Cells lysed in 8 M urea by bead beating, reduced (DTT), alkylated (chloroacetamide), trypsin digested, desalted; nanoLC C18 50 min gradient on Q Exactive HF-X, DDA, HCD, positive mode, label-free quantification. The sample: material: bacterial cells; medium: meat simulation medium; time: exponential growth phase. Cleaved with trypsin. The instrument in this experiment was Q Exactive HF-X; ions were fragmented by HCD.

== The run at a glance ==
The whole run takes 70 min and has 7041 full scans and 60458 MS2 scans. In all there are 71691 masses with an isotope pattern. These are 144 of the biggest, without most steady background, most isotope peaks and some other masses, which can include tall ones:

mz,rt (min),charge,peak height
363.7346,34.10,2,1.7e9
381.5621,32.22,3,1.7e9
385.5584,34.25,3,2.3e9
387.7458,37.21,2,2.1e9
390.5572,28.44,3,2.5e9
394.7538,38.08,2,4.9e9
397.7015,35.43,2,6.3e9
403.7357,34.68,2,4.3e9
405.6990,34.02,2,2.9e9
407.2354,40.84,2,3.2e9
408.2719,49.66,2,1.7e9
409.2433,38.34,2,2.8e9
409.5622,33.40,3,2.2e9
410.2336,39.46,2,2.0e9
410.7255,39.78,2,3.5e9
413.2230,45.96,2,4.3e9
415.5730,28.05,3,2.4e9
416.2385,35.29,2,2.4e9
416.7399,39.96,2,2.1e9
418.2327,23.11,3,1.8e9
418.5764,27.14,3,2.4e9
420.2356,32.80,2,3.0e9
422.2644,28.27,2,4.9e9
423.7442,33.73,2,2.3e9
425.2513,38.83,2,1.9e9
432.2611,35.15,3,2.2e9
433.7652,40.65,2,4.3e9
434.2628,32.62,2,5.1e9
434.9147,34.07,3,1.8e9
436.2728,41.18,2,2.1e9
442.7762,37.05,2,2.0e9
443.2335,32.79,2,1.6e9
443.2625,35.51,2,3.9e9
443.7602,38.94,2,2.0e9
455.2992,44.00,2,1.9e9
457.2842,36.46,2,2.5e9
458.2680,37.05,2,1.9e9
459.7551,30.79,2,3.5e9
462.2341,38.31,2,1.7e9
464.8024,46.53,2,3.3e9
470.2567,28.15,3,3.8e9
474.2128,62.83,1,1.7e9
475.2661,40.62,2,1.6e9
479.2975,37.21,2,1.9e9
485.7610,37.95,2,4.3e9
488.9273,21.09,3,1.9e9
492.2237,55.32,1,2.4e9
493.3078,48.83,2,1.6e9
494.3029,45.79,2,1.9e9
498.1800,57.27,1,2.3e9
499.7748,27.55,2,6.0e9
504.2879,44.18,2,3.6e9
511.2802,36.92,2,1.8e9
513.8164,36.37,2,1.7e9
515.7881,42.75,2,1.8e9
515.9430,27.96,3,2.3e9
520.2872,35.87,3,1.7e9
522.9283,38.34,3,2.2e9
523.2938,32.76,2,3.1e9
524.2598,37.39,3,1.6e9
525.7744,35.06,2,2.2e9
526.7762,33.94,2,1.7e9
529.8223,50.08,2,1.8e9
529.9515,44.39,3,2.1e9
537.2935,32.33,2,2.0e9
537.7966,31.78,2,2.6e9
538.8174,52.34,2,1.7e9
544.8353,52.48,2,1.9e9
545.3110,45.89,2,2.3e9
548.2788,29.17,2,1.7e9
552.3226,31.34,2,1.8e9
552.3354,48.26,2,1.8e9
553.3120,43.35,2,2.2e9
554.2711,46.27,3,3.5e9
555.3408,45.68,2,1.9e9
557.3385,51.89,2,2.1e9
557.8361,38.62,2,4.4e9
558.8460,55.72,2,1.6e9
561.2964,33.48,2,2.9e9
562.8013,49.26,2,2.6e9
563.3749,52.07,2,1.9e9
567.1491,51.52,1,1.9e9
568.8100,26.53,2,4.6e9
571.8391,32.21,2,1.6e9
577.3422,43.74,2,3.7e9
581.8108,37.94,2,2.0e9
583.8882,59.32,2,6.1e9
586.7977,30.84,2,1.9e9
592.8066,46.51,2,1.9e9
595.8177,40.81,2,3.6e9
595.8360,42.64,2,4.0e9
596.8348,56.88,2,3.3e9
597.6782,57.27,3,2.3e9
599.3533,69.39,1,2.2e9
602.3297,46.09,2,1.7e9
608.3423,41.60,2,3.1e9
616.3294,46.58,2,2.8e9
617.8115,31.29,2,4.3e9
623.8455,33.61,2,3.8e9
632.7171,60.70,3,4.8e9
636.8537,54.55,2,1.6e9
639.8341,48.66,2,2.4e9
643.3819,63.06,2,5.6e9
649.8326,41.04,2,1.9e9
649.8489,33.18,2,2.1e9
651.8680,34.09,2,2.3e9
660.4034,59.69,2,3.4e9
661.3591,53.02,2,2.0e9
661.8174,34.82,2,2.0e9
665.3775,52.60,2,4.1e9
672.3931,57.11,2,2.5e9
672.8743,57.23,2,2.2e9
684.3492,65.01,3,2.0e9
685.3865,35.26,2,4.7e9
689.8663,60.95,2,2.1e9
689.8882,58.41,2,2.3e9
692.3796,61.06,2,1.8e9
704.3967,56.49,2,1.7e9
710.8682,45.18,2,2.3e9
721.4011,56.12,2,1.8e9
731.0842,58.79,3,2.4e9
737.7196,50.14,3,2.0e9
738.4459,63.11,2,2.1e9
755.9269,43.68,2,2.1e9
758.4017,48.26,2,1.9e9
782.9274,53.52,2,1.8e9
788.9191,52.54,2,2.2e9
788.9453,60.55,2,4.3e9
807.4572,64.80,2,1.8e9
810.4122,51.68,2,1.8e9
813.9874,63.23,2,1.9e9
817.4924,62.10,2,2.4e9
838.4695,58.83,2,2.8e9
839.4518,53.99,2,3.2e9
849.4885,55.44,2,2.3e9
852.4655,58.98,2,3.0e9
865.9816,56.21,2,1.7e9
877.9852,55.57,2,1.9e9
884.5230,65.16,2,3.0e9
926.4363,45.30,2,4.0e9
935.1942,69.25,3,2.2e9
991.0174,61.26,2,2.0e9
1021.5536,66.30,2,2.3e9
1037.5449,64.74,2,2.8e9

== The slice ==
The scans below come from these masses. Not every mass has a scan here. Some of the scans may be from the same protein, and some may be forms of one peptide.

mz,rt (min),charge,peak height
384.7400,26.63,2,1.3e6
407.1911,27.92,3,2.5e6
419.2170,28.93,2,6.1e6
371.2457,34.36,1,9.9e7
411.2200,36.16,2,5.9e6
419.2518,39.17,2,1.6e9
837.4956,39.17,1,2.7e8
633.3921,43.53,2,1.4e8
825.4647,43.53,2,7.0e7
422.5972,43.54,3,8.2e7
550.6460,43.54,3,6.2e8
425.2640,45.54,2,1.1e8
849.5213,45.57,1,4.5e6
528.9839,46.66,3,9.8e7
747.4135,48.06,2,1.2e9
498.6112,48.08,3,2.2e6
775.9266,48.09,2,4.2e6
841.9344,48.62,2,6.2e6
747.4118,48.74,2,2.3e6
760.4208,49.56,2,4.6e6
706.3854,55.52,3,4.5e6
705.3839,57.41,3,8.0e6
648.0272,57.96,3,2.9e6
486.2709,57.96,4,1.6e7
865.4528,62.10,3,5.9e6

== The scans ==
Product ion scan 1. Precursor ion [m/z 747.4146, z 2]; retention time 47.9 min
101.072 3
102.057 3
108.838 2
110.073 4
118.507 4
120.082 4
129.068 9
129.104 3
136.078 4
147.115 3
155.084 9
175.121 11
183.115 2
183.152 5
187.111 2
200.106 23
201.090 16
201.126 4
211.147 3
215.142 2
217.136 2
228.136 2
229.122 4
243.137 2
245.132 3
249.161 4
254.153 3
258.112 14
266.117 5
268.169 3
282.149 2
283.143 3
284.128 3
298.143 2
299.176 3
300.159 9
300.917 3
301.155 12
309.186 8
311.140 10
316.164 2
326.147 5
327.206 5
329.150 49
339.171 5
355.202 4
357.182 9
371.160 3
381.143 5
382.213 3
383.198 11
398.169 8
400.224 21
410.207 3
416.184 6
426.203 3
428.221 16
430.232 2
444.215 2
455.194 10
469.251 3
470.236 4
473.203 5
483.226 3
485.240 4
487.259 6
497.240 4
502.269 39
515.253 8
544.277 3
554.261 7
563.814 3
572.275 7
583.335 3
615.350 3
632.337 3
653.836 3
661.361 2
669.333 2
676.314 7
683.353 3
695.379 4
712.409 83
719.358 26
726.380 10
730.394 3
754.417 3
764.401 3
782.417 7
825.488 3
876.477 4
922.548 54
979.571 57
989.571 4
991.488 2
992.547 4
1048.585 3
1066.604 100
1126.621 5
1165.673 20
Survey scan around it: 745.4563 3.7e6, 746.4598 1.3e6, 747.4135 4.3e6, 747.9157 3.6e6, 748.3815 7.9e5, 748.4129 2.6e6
Best match: AGAEVSGPIPLPTER
Estimated confidence: near certain, 99%
From: Small ribosomal subunit protein uS10 (rpsJ, A0A1D2KGY6)
Peak labels: a2 at 101.072, imm(E) at 102.057, b2 at 129.068, int GP at 155.084, y1 at 175.121, int PI-CO at 183.152, int VS at 187.111, b3 at 200.106, int AE at 201.090, int EV-CO at 201.126, int PI at 211.147, int EV at 229.122, int GAE at 258.112, int GPI at 268.169, int AEV-H2O at 282.149, int AEV at 300.159, a4 at 301.155, b4-H2O at 311.140, b4 at 329.150, int SGPI at 355.202, int GAEV at 357.182, a5 at 400.224, b5-H2O at 410.207, b5 at 428.221, y4-NH3 at 485.240, a6 at 487.259, b6-H2O at 497.240, y4 at 502.269, b6 at 515.253, a7 at 544.277, b7-H2O at 554.261, b7 at 572.275, y11^2 at 583.335, y5 at 615.350, b8 at 669.333, y6-NH3 at 695.379, y6 at 712.409, a9 at 754.417, b9-H2O at 764.401, b9 at 782.417, y7 at 825.488, y8 at 922.548, y9 at 979.571, b11 at 992.547, y10-H2O at 1048.585, y10 at 1066.604, y11 at 1165.673

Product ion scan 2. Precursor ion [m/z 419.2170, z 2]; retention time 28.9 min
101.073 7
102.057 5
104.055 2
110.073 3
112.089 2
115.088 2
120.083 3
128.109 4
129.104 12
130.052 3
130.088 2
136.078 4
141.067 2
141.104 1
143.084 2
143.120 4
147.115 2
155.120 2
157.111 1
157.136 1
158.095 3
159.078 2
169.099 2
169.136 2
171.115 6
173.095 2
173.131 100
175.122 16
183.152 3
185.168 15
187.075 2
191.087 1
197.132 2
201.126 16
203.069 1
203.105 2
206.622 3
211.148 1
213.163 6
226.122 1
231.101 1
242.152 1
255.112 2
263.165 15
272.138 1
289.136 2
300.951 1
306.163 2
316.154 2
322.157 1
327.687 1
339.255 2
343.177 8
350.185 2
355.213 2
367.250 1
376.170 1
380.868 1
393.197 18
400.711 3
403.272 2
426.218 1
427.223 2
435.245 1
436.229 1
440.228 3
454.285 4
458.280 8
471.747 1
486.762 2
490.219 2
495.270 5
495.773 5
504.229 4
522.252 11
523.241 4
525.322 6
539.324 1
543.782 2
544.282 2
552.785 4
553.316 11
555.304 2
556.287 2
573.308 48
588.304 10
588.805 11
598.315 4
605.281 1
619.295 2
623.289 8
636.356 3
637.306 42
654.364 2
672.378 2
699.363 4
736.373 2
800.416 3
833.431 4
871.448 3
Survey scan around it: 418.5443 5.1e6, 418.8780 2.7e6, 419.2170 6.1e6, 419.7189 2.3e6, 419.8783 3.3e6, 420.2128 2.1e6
Best match: TVDSLM(+15.99)R
Estimated confidence: near certain, 99%
From: Small ribosomal subunit protein uS10 (rpsJ, A0A1D2KGY6)
Peak labels: imm(M) at 104.055, imm(R-NH3) at 112.089, y1-H2O at 157.111, y1-NH3 at 158.095, a2 at 173.131, y1 at 175.122, b2 at 201.126, b3 at 316.154, y2 at 322.157, y3 at 435.245, y4-CH4SO at 458.280, y5-CH4SO at 573.308, y5-H2O at 619.295, y5 at 637.306, y6-CH4SO at 672.378, y6 at 736.373
Another precursor seems to contribute: VIVAATTGGHTAR, 3+, precursor 418.58. Ions: b2 at 213.163, y6 at 598.315, y7 at 699.363, y8 at 800.416, y9 at 871.448

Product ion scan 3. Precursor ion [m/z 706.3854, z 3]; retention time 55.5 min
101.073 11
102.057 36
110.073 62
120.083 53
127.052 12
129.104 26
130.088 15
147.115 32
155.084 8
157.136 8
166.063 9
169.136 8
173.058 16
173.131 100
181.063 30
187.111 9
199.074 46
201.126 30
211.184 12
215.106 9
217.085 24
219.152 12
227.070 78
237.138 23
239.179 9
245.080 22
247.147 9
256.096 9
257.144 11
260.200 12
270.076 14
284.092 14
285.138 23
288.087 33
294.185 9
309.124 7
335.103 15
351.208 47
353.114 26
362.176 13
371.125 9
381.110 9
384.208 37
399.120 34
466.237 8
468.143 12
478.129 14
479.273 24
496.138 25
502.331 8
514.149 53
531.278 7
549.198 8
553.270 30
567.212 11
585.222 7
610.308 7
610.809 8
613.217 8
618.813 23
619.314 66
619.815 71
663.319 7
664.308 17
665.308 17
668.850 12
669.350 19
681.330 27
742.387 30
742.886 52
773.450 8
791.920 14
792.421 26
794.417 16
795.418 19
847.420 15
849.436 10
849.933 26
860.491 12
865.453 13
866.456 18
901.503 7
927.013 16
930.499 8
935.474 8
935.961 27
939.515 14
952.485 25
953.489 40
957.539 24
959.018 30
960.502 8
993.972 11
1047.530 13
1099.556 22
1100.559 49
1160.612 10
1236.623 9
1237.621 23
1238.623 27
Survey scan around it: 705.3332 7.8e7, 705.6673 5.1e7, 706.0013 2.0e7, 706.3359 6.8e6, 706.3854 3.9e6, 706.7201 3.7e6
Best match: TVDSLM(+15.99)RLDLPSGVDIEIK
Estimated confidence: very likely, 90%
From: Small ribosomal subunit protein uS10 (rpsJ, A0A1D2KGY6)
Peak labels: imm(E) at 102.057, y1-H2O at 129.104, y1-NH3 at 130.088, y1 at 147.115, a2 at 173.131, b2 at 201.126, y2 at 260.200, y9^2 at 479.273, y4 at 502.331, b14-NH3^2 at 742.387, b14-NH3^2 iso1 at 742.886, y7 at 773.450, y8 at 860.491, y16^2 at 901.503, y17-CH4SO^2 at 927.013, y9 at 957.539, y17^2 at 959.018, b9 at 1047.530, b10 at 1160.612
Another precursor seems to contribute: EDGDDVFVHFSAIQSDGFK, 3+, precursor 705.00. Ions: b2 at 245.080, y2 at 294.185, y3 at 351.208, y4 at 466.237, y5 at 553.270, y6 at 681.330, y7 at 794.417, y8 at 865.453, y9 at 952.485, y10 at 1099.556, y11 at 1236.623

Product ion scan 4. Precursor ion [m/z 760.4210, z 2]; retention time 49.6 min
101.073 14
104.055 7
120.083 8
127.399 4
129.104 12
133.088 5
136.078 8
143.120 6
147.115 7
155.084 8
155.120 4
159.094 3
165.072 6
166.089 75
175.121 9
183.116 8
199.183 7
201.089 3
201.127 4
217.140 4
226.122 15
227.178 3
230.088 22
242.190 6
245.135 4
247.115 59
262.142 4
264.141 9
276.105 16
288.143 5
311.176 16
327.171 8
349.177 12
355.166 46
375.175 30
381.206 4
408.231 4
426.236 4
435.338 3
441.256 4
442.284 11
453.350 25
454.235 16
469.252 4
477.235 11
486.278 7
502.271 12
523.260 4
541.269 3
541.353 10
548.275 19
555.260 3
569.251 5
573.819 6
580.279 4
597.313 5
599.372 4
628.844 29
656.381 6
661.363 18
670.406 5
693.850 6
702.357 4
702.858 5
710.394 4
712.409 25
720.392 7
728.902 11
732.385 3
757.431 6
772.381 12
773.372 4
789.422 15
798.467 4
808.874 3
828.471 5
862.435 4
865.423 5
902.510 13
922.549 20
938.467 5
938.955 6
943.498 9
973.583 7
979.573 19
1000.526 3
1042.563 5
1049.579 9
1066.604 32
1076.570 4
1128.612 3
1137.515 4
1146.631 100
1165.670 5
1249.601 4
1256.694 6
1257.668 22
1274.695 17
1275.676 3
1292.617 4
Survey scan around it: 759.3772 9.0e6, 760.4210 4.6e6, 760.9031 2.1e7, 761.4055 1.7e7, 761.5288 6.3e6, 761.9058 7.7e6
Compared with scan 1, the neutral mass is about 26.01 Da heavier. The peaks in common include that scan's y1, y4, y6, y8, y9, y10 and y11. Moved by the same mass: scan 1's b2 to 155.084, b3 to 226.122, b4 to 355.166, b5 to 454.235, b6 to 541.269.
Best match: (+26.02)-AGAEVSGPIPLPTER
Estimated confidence: very likely, 85%
From: Small ribosomal subunit protein uS10 (rpsJ, A0A1D2KGY6)
Peak labels: b2 at 155.084, y1 at 175.121, b3 at 226.122, a4 at 327.171, b4 at 355.166, b5 at 454.235, y4 at 502.271, b6-H2O at 523.260, b6 at 541.269, b7-H2O at 580.279, y6 at 712.409, y8 at 922.549, y9 at 979.573, y10-NH3 at 1049.579, y10 at 1066.604, y11 at 1165.670

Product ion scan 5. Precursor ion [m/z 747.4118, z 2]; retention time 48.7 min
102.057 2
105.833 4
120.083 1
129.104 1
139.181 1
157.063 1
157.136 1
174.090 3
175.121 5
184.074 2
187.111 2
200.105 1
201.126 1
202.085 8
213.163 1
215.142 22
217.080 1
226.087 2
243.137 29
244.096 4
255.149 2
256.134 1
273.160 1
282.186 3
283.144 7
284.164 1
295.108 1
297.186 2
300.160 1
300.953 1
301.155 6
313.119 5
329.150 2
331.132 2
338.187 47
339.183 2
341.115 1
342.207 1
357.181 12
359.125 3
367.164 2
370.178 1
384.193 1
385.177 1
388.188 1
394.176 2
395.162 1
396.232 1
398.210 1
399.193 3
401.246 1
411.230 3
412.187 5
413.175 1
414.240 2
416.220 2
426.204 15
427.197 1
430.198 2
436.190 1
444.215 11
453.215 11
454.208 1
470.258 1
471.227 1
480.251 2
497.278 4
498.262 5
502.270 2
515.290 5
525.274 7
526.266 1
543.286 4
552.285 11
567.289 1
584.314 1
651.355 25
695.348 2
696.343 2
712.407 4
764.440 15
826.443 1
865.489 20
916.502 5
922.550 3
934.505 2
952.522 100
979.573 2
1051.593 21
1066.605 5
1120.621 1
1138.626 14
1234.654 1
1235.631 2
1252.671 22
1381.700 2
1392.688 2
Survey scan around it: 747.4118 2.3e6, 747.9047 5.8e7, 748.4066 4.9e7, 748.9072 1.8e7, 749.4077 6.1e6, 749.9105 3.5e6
Same precursor as scan 1. The peaks in common include that scan's b3, b4, y1, y4, y6, y8, y9 and y10.
Best match: AGAEVSGPIPLPTER
Estimated confidence: very likely, 90%
From: Small ribosomal subunit protein uS10 (rpsJ, A0A1D2KGY6)
Peak labels: imm(E) at 102.057, y1 at 175.121, b3 at 200.105, a4 at 301.155, b4 at 329.150, y3-NH3 at 388.188, y4 at 502.270, y6 at 712.407, y8 at 922.550, y9 at 979.573, y10 at 1066.605
Another precursor seems to contribute: LENSVSTIVVDYR, 2+, precursor 747.90. Ions: b2 at 243.137, y2 at 338.187, b3 at 357.181, b4 at 444.215, y3 at 453.215, b5 at 543.286, y4 at 552.285, y5 at 651.355, y6 at 764.440, y7 at 865.489, y8 at 952.522, y9 at 1051.593, y10 at 1138.626, y11 at 1252.671

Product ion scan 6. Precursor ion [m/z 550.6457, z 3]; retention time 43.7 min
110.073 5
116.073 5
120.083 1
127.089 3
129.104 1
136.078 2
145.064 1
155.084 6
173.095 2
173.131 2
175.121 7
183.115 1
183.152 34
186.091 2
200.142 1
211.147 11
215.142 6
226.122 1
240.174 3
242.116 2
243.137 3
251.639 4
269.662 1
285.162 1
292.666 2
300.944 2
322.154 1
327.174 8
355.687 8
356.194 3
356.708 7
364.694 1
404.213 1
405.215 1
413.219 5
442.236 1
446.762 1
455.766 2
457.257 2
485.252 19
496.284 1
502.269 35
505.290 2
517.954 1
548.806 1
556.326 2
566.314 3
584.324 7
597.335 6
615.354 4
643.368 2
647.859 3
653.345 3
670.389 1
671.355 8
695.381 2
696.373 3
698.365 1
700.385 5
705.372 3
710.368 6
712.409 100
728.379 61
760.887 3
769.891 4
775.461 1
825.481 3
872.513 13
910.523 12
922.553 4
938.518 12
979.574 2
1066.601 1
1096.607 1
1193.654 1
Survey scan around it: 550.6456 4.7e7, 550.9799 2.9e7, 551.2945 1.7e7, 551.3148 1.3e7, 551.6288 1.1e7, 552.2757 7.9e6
Compared with scan 1, this peptide measures about 156.10 Da heavier. Recurring here: that scan's y1, y4, y5, y6, y8, y9 and y10. Moved by the same mass: that scan's b4 to 485.252 (b5 here), b5 to 584.324 (b6 here), b6 to 671.355 (b7 here), b7 to 728.379 (b8 here), b9 to 938.518 (b10 here).
Best match: RAGAEVSGPIPLPTER
Estimated confidence: near certain, 99%
From: Small ribosomal subunit protein uS10 (rpsJ, A0A1D2KGY6)
Peak labels: int GP-CO at 127.089, int SG at 145.064, int GP at 155.084, y1 at 175.121, int PI-CO at 183.152, int PI at 211.147, int SGP at 242.116, y4^2 at 251.639, b6^2 at 292.666, b7-H2O^2 at 327.174, b8-H2O^2 at 355.687, y6^2 at 356.708, b8^2 at 364.694, b9-H2O^2 at 404.213, y3 at 405.215, b9^2 at 413.219, a5 at 457.257, b5 at 485.252, y4 at 502.269, a6 at 556.326, b6-H2O at 566.314, b6 at 584.324, y5 at 615.354, y12^2 at 647.859, b7-H2O at 653.345, b7 at 671.355, y6-NH3 at 695.381, a8 at 700.385, b8-H2O at 710.368, y6 at 712.409, b8 at 728.379, a10 at 910.523, y8 at 922.553, b10 at 938.518, y9 at 979.574, y10 at 1066.601
Another precursor seems to contribute: IEDTPSHPTWLVTR, 3+, precursor 551.30. Ions: b2 at 243.137, y6 at 775.461, y7 at 872.513, y9 at 1096.607, y10 at 1193.654

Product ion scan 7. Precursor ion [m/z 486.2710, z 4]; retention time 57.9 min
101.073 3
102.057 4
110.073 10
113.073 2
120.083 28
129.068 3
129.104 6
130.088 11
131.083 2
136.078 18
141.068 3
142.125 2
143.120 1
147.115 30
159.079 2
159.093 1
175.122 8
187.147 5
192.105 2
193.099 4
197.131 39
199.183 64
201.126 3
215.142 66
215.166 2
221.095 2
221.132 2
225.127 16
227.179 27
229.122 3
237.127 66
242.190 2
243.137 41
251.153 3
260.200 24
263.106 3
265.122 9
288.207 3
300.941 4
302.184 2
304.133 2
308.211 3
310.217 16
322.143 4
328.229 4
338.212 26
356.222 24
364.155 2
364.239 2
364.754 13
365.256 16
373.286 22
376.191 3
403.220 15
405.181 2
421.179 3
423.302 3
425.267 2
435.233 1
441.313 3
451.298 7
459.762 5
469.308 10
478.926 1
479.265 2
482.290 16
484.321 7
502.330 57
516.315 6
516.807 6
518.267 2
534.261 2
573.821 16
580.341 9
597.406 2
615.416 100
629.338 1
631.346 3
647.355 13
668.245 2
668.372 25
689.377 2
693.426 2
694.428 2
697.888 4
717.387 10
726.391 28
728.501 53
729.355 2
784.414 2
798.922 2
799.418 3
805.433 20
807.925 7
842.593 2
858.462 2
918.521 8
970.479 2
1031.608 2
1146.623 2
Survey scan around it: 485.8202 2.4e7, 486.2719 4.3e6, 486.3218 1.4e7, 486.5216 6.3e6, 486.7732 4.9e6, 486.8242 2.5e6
Best match: IITYGTFDLLHWGHIR
Estimated confidence: near certain, 99%
From: Glycerol-3-phosphate cytidylyltransferase (tagD, A0A1D2L505)
Peak labels: imm(H) at 110.073, imm(F) at 120.083, imm(Y) at 136.078, imm(W) at 159.093, y1 at 175.122, a2 at 199.183, b2 at 227.179, y2 at 288.207, int TYG-H2O at 304.133, b3-H2O at 310.217, int TYG at 322.143, b3 at 328.229, int TFD at 364.155, int LLH at 364.239, int FDL at 376.191, y6^2 at 403.220, int GTFD at 421.179, y3 at 425.267, int ITYG at 435.233, y7^2 at 459.762, int DLLH at 479.265, y4 at 482.290, y9^2 at 573.821, y10^2 at 647.355, y5 at 668.372, y12-H2O^2 at 717.387, y12^2 at 726.391, y13-H2O^2 at 798.922, y13-NH3^2 at 799.418, y6 at 805.433, y13^2 at 807.925, y7 at 918.521, y8 at 1031.608, y9 at 1146.623
Another precursor seems to contribute: ELILEIIK, 2+, precursor 485.82. Ions: y1 at 147.115, b2 at 243.137, y2 at 260.200, b3 at 356.222, y3 at 373.286, b4 at 469.308, y4 at 502.330, y5 at 615.416, y6 at 728.501

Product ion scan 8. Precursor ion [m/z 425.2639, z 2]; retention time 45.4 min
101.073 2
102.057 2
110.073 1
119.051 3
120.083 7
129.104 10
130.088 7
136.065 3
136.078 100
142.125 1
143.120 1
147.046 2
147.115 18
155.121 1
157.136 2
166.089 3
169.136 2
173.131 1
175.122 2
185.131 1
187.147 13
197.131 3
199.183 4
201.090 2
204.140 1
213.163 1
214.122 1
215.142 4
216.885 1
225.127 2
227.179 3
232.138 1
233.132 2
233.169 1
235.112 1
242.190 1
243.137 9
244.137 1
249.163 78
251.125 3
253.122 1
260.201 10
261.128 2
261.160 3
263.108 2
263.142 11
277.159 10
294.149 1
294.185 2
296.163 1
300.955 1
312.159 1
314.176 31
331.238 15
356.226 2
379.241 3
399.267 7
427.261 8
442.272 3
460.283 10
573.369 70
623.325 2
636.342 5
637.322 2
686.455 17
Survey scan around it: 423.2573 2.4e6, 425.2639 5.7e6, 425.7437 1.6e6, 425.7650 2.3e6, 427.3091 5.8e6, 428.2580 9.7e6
Best match: YILEAIK
Estimated confidence: very likely, 85%
Competing matches: YILEALK, long shot, 10%
I/L variants: identical fragment masses.
From: Glycerol-3-phosphate cytidylyltransferase (tagD, A0A1D2L505)
Peak labels, taking the likeliest candidate: imm(E) at 102.057, y1-H2O at 129.104, y1-NH3 at 130.088, imm(Y) at 136.078, y1 at 147.115, int AI-CO at 157.136, int AI at 185.131, int IL-CO at 199.183, int EA at 201.090, int LE-CO at 215.142, int LE-H2O at 225.127, int IL at 227.179, y2-H2O at 242.190, int LE at 243.137, a2 at 249.163, y2 at 260.201, b2 at 277.159, int LEA-H2O at 296.163, int LEA at 314.176, y3 at 331.238, int ILE at 356.226, int ILEA at 427.261, y4-H2O at 442.272, y4 at 460.283, y5 at 573.369, y6 at 686.455

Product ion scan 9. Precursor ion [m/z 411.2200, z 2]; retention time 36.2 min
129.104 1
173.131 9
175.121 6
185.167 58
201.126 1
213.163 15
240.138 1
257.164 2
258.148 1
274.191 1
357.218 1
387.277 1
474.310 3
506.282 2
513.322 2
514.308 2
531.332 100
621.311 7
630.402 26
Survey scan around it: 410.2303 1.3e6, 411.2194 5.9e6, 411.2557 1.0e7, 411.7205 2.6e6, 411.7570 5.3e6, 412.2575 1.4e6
Relative to scan 2, the neutral mass is about 15.99 Da lighter. Shared peaks include scan 2's b2 and y1. Moved by the same mass: scan 2's y5 to 621.311.
Best match: TVDSLMR
Estimated confidence: very likely, 90%
From: Small ribosomal subunit protein uS10 (rpsJ, A0A1D2KGY6)
Peak labels: a2 at 173.131, y1 at 175.121, b2 at 201.126, y4 at 506.282, y5 at 621.311

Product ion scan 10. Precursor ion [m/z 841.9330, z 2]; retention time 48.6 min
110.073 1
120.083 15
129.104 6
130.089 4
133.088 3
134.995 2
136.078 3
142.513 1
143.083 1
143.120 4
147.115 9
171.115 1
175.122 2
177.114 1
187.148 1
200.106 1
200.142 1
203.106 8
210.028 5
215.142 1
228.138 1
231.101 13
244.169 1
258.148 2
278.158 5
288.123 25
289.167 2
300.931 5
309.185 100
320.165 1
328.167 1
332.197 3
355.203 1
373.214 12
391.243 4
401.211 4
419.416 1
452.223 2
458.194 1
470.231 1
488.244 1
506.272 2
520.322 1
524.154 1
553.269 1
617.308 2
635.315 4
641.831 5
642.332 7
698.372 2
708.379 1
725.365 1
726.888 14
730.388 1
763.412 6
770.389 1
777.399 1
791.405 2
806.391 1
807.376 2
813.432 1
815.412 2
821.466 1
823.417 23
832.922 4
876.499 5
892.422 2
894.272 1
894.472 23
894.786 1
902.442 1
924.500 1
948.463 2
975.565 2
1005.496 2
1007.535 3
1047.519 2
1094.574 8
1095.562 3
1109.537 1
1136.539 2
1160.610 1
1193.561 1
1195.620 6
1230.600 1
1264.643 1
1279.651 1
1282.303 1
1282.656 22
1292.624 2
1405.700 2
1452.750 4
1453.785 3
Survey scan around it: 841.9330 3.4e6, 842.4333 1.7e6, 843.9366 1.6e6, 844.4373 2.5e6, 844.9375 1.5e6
Best match: TEGISTSMIKEDLMK
Estimated confidence: near certain, 99%
From: Glycerol-3-phosphate cytidylyltransferase (tagD, A0A1D2L505)
Peak labels: y1-H2O at 129.104, y1-NH3 at 130.089, y1 at 147.115, a2 at 203.106, b2 at 231.101, int GIS at 258.148, y2 at 278.158, b3 at 288.123, a4 at 373.214, y3 at 391.243, b4 at 401.211, b5-H2O at 470.231, b5 at 488.244, y4 at 506.272, y5-H2O at 617.308, y5 at 635.315, y11^2 at 641.831, y11^2 iso1 at 642.332, y12^2 at 698.372, y13^2 at 726.888, y6 at 763.412, y14^2 at 791.405, parent-H2O^2 at 832.922, y7 at 876.499, b9-H2O at 902.442, y8 at 1007.535, y9 at 1094.574, y10 at 1195.620, y11-H2O at 1264.643, y11 at 1282.656, b12 at 1292.624, b13 at 1405.700, y13 at 1452.750

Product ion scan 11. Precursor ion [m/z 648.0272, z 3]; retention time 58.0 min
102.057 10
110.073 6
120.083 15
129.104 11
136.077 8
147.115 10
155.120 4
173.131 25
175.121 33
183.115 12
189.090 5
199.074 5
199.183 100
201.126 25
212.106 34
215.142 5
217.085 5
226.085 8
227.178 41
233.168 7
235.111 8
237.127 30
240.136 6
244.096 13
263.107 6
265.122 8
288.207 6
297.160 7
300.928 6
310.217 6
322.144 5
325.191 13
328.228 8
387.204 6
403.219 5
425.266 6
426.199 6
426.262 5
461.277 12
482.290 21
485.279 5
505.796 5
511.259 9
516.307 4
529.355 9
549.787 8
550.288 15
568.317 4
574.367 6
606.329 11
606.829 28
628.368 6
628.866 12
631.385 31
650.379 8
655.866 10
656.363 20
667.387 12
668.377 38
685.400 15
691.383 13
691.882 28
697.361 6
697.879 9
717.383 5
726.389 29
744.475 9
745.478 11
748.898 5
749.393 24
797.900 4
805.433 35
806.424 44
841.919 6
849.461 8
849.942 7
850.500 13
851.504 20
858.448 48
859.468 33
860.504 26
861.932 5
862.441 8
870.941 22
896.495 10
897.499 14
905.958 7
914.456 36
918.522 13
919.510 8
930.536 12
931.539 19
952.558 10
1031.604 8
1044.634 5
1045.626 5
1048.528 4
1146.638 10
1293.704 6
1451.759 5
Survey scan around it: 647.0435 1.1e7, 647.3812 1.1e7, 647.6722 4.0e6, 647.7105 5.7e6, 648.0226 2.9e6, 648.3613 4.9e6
The same neutral mass as scan 7, at another charge and at about the same time. Shared peaks include that scan's y4, y5, y6, y6^2, y7, y8, y9 and y12^2.
Best match: IITYGTFDLLHWGHIR
Estimated confidence: near certain, 99%
From: Glycerol-3-phosphate cytidylyltransferase (tagD, A0A1D2L505)
Peak labels: imm(H) at 110.073, imm(F) at 120.083, imm(Y) at 136.077, y1 at 175.121, a2 at 199.183, b2 at 227.178, y2 at 288.207, b3-H2O at 310.217, int TYG at 322.144, b3 at 328.228, y6^2 at 403.219, y3 at 425.266, y4 at 482.290, y8^2 at 516.307, y5 at 668.377, y11^2 at 697.879, y12-H2O^2 at 717.383, y12^2 at 726.389, y6 at 805.433, y14-NH3^2 at 849.942, y14^2 at 858.448, y7 at 918.522, y8 at 1031.604, y9 at 1146.638, y10 at 1293.704
Another precursor seems to contribute: EKGGLTVPNLADLGLSNIK, 3+, precursor 647.04. Ions: y1 at 147.115, y4 at 461.277, b5 at 485.279, y5 at 574.367, y6 at 631.385, b7 at 685.400, y7 at 744.475, b9 at 896.495, y9 at 930.536

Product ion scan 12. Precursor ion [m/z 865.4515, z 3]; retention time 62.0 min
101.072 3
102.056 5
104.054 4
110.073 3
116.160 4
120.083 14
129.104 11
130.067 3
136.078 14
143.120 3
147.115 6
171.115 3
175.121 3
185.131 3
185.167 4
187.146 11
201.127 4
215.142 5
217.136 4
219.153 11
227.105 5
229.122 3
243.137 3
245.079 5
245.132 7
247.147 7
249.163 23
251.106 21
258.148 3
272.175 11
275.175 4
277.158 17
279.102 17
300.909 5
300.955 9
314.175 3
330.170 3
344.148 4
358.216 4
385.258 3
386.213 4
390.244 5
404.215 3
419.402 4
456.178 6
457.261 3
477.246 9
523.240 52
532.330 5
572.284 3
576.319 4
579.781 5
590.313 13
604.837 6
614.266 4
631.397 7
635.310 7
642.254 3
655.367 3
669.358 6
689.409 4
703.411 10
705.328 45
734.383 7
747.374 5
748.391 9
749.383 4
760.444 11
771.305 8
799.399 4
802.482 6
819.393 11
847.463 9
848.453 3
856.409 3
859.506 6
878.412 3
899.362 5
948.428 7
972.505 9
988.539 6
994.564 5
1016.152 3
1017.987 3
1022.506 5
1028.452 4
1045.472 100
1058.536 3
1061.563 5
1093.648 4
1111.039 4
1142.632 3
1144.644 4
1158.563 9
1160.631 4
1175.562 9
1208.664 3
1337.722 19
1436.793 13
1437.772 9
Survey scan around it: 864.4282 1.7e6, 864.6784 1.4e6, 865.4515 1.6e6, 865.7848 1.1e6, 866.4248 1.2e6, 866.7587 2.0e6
Best match: YILEAIKYVDEVIPENDWEQK
Estimated confidence: near certain, 99%
From: Glycerol-3-phosphate cytidylyltransferase (tagD, A0A1D2L505)
Peak labels: imm(Q) at 101.072, imm(E) at 102.056, y1-H2O at 129.104, imm(Y) at 136.078, y1 at 147.115, int AI at 185.131, int EV-CO at 201.127, int LE-CO at 215.142, int PE at 227.105, int EV at 229.122, int LE at 243.137, int DE at 245.079, a2 at 249.163, y2-NH3 at 258.148, y2 at 275.175, b2 at 277.158, int LEA at 314.175, int VDE at 344.148, y3-H2O at 386.213, b3 at 390.244, y3 at 404.215, int PEND at 456.178, y8^2 at 523.240, y4-H2O at 572.284, y9^2 at 579.781, b5 at 590.313, b10^2 at 604.837, b11^2 at 669.358, b6 at 703.411, y5 at 705.328, int PENDWE at 771.305, y7 at 948.428, b8 at 994.564, y8-NH3 at 1028.452, y8 at 1045.472, b9 at 1093.648, y9 at 1158.563, b10 at 1208.664, b11 at 1337.722, b12 at 1436.793

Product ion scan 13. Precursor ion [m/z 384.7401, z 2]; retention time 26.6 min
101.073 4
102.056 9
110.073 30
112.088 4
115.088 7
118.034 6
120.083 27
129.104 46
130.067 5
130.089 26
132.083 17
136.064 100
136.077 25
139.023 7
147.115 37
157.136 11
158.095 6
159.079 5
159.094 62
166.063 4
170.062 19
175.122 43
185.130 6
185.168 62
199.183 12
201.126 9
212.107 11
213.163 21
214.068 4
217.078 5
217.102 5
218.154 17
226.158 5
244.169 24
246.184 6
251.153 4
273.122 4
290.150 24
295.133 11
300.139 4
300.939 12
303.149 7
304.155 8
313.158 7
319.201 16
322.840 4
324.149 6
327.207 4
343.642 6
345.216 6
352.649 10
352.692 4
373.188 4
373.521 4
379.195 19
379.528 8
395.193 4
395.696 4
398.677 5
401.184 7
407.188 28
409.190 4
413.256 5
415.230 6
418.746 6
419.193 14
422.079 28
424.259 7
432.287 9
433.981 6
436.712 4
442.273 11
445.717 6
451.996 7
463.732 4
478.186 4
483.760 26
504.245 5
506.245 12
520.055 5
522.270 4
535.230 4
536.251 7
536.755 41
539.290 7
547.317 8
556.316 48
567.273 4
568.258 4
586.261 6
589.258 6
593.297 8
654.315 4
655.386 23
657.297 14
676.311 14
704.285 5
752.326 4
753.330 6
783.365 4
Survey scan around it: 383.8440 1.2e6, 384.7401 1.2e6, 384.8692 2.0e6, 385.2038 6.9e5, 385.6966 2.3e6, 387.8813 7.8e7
Best match: IVNPTPK
Estimated confidence: near certain, 99%
From: Small ribosomal subunit protein uS10 (rpsJ, A0A1D2KGY6)
Peak labels: y1-H2O at 129.104, y1-NH3 at 130.089, y1 at 147.115, a2 at 185.168, b2 at 213.163, y2-H2O at 226.158, y2 at 244.169, int NPT at 313.158, b3 at 327.207, y3 at 345.216, b4 at 424.259, y4 at 442.273, y5-NH3 at 539.290, y5 at 556.316, y6 at 655.386

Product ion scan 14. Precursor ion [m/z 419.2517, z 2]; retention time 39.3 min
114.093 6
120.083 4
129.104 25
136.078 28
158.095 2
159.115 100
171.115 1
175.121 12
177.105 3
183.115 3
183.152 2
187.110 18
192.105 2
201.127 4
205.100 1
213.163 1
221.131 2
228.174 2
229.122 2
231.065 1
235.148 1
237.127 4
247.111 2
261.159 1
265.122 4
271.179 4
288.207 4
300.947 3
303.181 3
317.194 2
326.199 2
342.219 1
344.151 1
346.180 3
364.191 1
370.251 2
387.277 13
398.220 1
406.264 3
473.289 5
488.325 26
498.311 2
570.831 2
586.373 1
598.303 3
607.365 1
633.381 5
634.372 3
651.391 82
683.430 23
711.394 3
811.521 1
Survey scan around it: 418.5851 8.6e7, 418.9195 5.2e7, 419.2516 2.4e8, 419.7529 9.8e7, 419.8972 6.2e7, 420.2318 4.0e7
Best match: SVYTVIR
Estimated confidence: near certain, 99%
From: Small ribosomal subunit protein uS10 (rpsJ, A0A1D2KGY6)
Peak labels: imm(Y) at 136.078, y1-NH3 at 158.095, a2 at 159.115, y1 at 175.121, int TV-H2O at 183.115, b2 at 187.110, int TV at 201.127, int VI at 213.163, int YT-CO at 237.127, int YT-H2O at 247.111, int YT at 265.122, y2-NH3 at 271.179, y2 at 288.207, y5-H2O^2 at 317.194, y5^2 at 326.199, int VYT-H2O at 346.180, int VYT at 364.191, y3-NH3 at 370.251, y3 at 387.277, y4 at 488.325, y5-H2O at 633.381, y5 at 651.391

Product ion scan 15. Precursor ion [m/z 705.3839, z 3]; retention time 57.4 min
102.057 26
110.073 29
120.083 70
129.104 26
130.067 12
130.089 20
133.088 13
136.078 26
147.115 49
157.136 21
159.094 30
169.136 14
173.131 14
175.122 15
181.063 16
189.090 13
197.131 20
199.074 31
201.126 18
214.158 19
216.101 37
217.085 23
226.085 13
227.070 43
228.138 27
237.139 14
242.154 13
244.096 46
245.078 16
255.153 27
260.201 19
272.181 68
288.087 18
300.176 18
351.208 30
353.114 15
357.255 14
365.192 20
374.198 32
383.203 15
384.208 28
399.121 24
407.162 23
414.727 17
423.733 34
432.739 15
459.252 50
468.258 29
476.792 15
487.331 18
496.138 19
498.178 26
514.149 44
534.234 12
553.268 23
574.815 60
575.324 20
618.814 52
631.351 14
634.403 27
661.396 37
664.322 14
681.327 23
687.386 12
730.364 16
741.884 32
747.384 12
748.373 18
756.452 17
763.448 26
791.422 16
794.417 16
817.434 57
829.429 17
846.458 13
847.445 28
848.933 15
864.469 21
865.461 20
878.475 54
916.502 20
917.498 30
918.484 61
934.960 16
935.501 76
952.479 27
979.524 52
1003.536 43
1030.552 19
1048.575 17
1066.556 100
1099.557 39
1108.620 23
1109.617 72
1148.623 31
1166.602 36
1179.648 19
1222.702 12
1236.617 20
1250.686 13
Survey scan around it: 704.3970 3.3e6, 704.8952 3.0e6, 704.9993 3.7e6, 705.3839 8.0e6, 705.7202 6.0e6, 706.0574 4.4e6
Best match: QLGDHLTVAISTDEFNLIK
Estimated confidence: near certain, 99%
From: Glycerol-3-phosphate cytidylyltransferase (tagD, A0A1D2L505)
Peak labels: imm(E) at 102.057, imm(H) at 110.073, imm(F) at 120.083, y1-H2O at 129.104, y1-NH3 at 130.089, y1 at 147.115, a2 at 214.158, b2 at 242.154, y2 at 260.201, b7-H2O^2 at 374.198, b7^2 at 383.203, b8-H2O^2 at 423.733, b8^2 at 432.739, b9-H2O^2 at 459.252, b9^2 at 468.258, y4 at 487.331, b5-NH3 at 534.234, y5 at 634.403, b7-H2O at 747.384, b7-NH3 at 748.373, y6 at 763.448, b8-H2O at 846.458, b8-NH3 at 847.445, b8 at 864.469, y7 at 878.475, b9-H2O at 917.498, b9-NH3 at 918.484, b9 at 935.501, y8 at 979.524, y9 at 1066.556, y10 at 1179.648, y11 at 1250.686
Another precursor seems to contribute: NEYSVWEDLVR, 2+, precursor 705.35. Ions: y1 at 175.122, b2 at 244.096, b3 at 407.162, y5 at 631.351, y6 at 817.434, y7 at 916.502, y8 at 1003.536, y9 at 1166.602

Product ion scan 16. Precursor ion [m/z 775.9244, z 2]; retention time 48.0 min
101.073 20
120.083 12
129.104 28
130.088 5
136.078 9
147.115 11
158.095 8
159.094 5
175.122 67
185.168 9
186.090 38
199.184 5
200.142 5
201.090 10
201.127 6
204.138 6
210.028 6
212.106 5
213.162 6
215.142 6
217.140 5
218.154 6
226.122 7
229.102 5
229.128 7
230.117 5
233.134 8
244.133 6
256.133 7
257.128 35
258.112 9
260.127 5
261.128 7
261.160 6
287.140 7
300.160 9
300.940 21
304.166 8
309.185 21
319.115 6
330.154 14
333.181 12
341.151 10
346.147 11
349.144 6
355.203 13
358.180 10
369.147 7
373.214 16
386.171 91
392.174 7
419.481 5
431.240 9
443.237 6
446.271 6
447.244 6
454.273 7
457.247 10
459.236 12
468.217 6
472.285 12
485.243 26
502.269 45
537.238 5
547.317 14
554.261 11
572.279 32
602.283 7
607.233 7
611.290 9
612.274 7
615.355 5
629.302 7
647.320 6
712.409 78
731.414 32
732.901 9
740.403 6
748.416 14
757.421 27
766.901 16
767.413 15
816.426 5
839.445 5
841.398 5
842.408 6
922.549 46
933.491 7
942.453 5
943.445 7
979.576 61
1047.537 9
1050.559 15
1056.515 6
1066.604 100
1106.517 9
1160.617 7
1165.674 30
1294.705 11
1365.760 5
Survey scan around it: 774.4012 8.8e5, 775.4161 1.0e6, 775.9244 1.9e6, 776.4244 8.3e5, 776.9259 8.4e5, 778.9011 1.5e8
Relative to scan 1, this peptide measures about 57.02 Da heavier. The peaks in common include that scan's y1, y4, y5, y6, y8, y9, y10 and y11. Moved by the same mass: that scan's b2 to 186.090, b3 to 257.128, b4 to 386.171, b5 to 485.243, b6 to 572.279.
Best match: (+57.02)-AGAEVSGPIPLPTER
Estimated confidence: toss-up, 60%
From: Small ribosomal subunit protein uS10 (rpsJ, A0A1D2KGY6), if the peptide is right
Peak labels: a1 at 101.073, a2 at 158.095, y1 at 175.122, b2 at 186.090, int AE at 201.090, int VSG-H2O at 226.122, int VSG at 244.133, b3 at 257.128, int GAE at 258.112, y2-NH3 at 287.140, int AEV at 300.160, y2 at 304.166, int SGPI at 355.203, a4 at 358.180, b4 at 386.171, a5 at 457.247, b5 at 485.243, y4 at 502.269, b6-H2O at 554.261, b6 at 572.279, b7-H2O at 611.290, y5 at 615.355, b7 at 629.302, y6 at 712.409, parent-NH3^2 at 767.413, b9 at 839.445, y8 at 922.549, y9 at 979.576, y10 at 1066.604, y11 at 1165.674, y13 at 1365.760

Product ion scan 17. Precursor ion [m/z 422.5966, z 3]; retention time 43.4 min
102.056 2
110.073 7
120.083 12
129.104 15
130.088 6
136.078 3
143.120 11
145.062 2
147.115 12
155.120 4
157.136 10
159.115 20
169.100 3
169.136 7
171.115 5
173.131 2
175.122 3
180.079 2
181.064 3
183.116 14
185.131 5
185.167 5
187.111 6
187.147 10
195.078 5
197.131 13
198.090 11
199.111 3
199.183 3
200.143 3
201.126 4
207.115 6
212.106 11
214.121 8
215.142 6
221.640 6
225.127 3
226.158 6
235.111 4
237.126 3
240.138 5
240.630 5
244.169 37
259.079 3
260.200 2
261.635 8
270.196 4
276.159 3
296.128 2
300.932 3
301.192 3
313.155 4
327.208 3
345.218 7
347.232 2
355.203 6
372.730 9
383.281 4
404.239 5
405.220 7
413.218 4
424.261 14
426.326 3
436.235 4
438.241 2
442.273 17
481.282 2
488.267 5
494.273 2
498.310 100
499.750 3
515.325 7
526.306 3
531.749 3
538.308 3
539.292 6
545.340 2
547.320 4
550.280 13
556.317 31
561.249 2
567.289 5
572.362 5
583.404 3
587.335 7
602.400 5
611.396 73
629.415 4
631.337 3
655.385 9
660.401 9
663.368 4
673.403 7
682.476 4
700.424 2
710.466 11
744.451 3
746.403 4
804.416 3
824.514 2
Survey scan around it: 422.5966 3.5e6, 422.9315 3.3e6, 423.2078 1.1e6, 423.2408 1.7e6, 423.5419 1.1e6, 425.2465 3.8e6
Compared with scan 13, the neutral mass is about 497.30 Da heavier. Recurring here: scan 13's y1, y2, y3, y4, y5 and y6. Moved by the same mass: scan 13's b2 to 710.466 (b6 here), b3 to 824.514 (b7 here).
Best match: RLIDIVNPTPK
Estimated confidence: near certain, 99%
From: Small ribosomal subunit protein uS10 (rpsJ, A0A1D2KGY6)
Peak labels: y1-H2O at 129.104, y1-NH3 at 130.088, y1 at 147.115, int PT-CO at 171.115, int PT at 199.111, int NP at 212.106, int VN at 214.121, y4^2 at 221.640, y2-H2O at 226.158, y2 at 244.169, b2 at 270.196, int NPT at 313.155, y3-H2O at 327.208, y3 at 345.218, b3 at 383.281, y4-H2O at 424.261, y4 at 442.273, b4-NH3 at 481.282, b4 at 498.310, y5-H2O at 538.308, y5-NH3 at 539.292, y5 at 556.317, a5 at 583.404, b5 at 611.396, y6 at 655.385, a6 at 682.476, b6 at 710.466, b7 at 824.514

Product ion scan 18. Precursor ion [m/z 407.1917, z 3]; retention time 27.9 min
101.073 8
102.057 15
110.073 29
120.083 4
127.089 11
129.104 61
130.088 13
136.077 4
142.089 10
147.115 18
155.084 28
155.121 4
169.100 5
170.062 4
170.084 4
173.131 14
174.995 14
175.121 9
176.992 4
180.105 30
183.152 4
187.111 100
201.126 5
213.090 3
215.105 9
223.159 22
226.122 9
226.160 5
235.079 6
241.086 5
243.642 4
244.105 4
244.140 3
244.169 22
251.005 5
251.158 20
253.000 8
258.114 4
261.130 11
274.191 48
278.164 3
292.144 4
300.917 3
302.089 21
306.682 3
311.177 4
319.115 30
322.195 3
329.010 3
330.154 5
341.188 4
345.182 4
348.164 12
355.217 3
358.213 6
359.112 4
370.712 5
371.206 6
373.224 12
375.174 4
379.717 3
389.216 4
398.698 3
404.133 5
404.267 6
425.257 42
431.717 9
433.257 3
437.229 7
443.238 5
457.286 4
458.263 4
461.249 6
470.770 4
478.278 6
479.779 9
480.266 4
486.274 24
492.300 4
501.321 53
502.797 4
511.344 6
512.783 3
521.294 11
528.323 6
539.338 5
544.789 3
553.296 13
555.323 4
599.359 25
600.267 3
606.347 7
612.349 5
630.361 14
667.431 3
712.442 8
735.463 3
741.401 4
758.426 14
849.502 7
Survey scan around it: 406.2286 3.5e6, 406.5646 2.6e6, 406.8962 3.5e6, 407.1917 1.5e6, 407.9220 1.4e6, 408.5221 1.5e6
Best match: not identified

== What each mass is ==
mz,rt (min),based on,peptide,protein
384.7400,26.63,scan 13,IVNPTPK,rpsJ
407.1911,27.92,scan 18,unknown,-
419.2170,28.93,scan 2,TVDSLM(+15.99)R,rpsJ
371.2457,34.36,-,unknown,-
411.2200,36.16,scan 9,TVDSLMR,rpsJ
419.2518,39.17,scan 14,SVYTVIR,rpsJ
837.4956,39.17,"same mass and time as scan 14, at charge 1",SVYTVIR,rpsJ
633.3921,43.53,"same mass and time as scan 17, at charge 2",RLIDIVNPTPK,rpsJ
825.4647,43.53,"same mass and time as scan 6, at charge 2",RAGAEVSGPIPLPTER,rpsJ
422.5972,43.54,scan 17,RLIDIVNPTPK,rpsJ
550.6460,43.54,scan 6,RAGAEVSGPIPLPTER,rpsJ
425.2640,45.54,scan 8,YILEAIK,tagD
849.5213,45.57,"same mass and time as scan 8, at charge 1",YILEAIK,tagD
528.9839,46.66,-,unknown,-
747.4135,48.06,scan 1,AGAEVSGPIPLPTER,rpsJ
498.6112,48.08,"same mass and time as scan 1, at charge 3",AGAEVSGPIPLPTER,rpsJ
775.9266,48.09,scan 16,(+57.02)-AGAEVSGPIPLPTER (uncertain),"rpsJ, if the peptide is right"
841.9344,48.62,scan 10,TEGISTSMIKEDLMK,tagD
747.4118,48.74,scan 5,AGAEVSGPIPLPTER,rpsJ
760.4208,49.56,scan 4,(+26.02)-AGAEVSGPIPLPTER,rpsJ
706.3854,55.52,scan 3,TVDSLM(+15.99)RLDLPSGVDIEIK,rpsJ
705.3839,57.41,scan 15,QLGDHLTVAISTDEFNLIK,tagD
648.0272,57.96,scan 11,IITYGTFDLLHWGHIR,tagD
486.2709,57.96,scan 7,IITYGTFDLLHWGHIR,tagD
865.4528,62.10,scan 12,YILEAIKYVDEVIPENDWEQK,tagD

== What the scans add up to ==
- Scans 1, 2, 3, 4, 5, 6, 9, 13, 14 and 17: 7 peptides of Small ribosomal subunit protein uS10 (rpsJ, A0A1D2KGY6). These scans cover residues 31-53 and 72-101 of its 102 residues. Scan 16 may belong here too.
- Scans 7, 8, 10, 11, 12 and 15: 5 peptides of Glycerol-3-phosphate cytidylyltransferase (tagD, A0A1D2L505). These scans cover residues 4-19, 26-44, 57-77 and 114-128 of its 128 residues.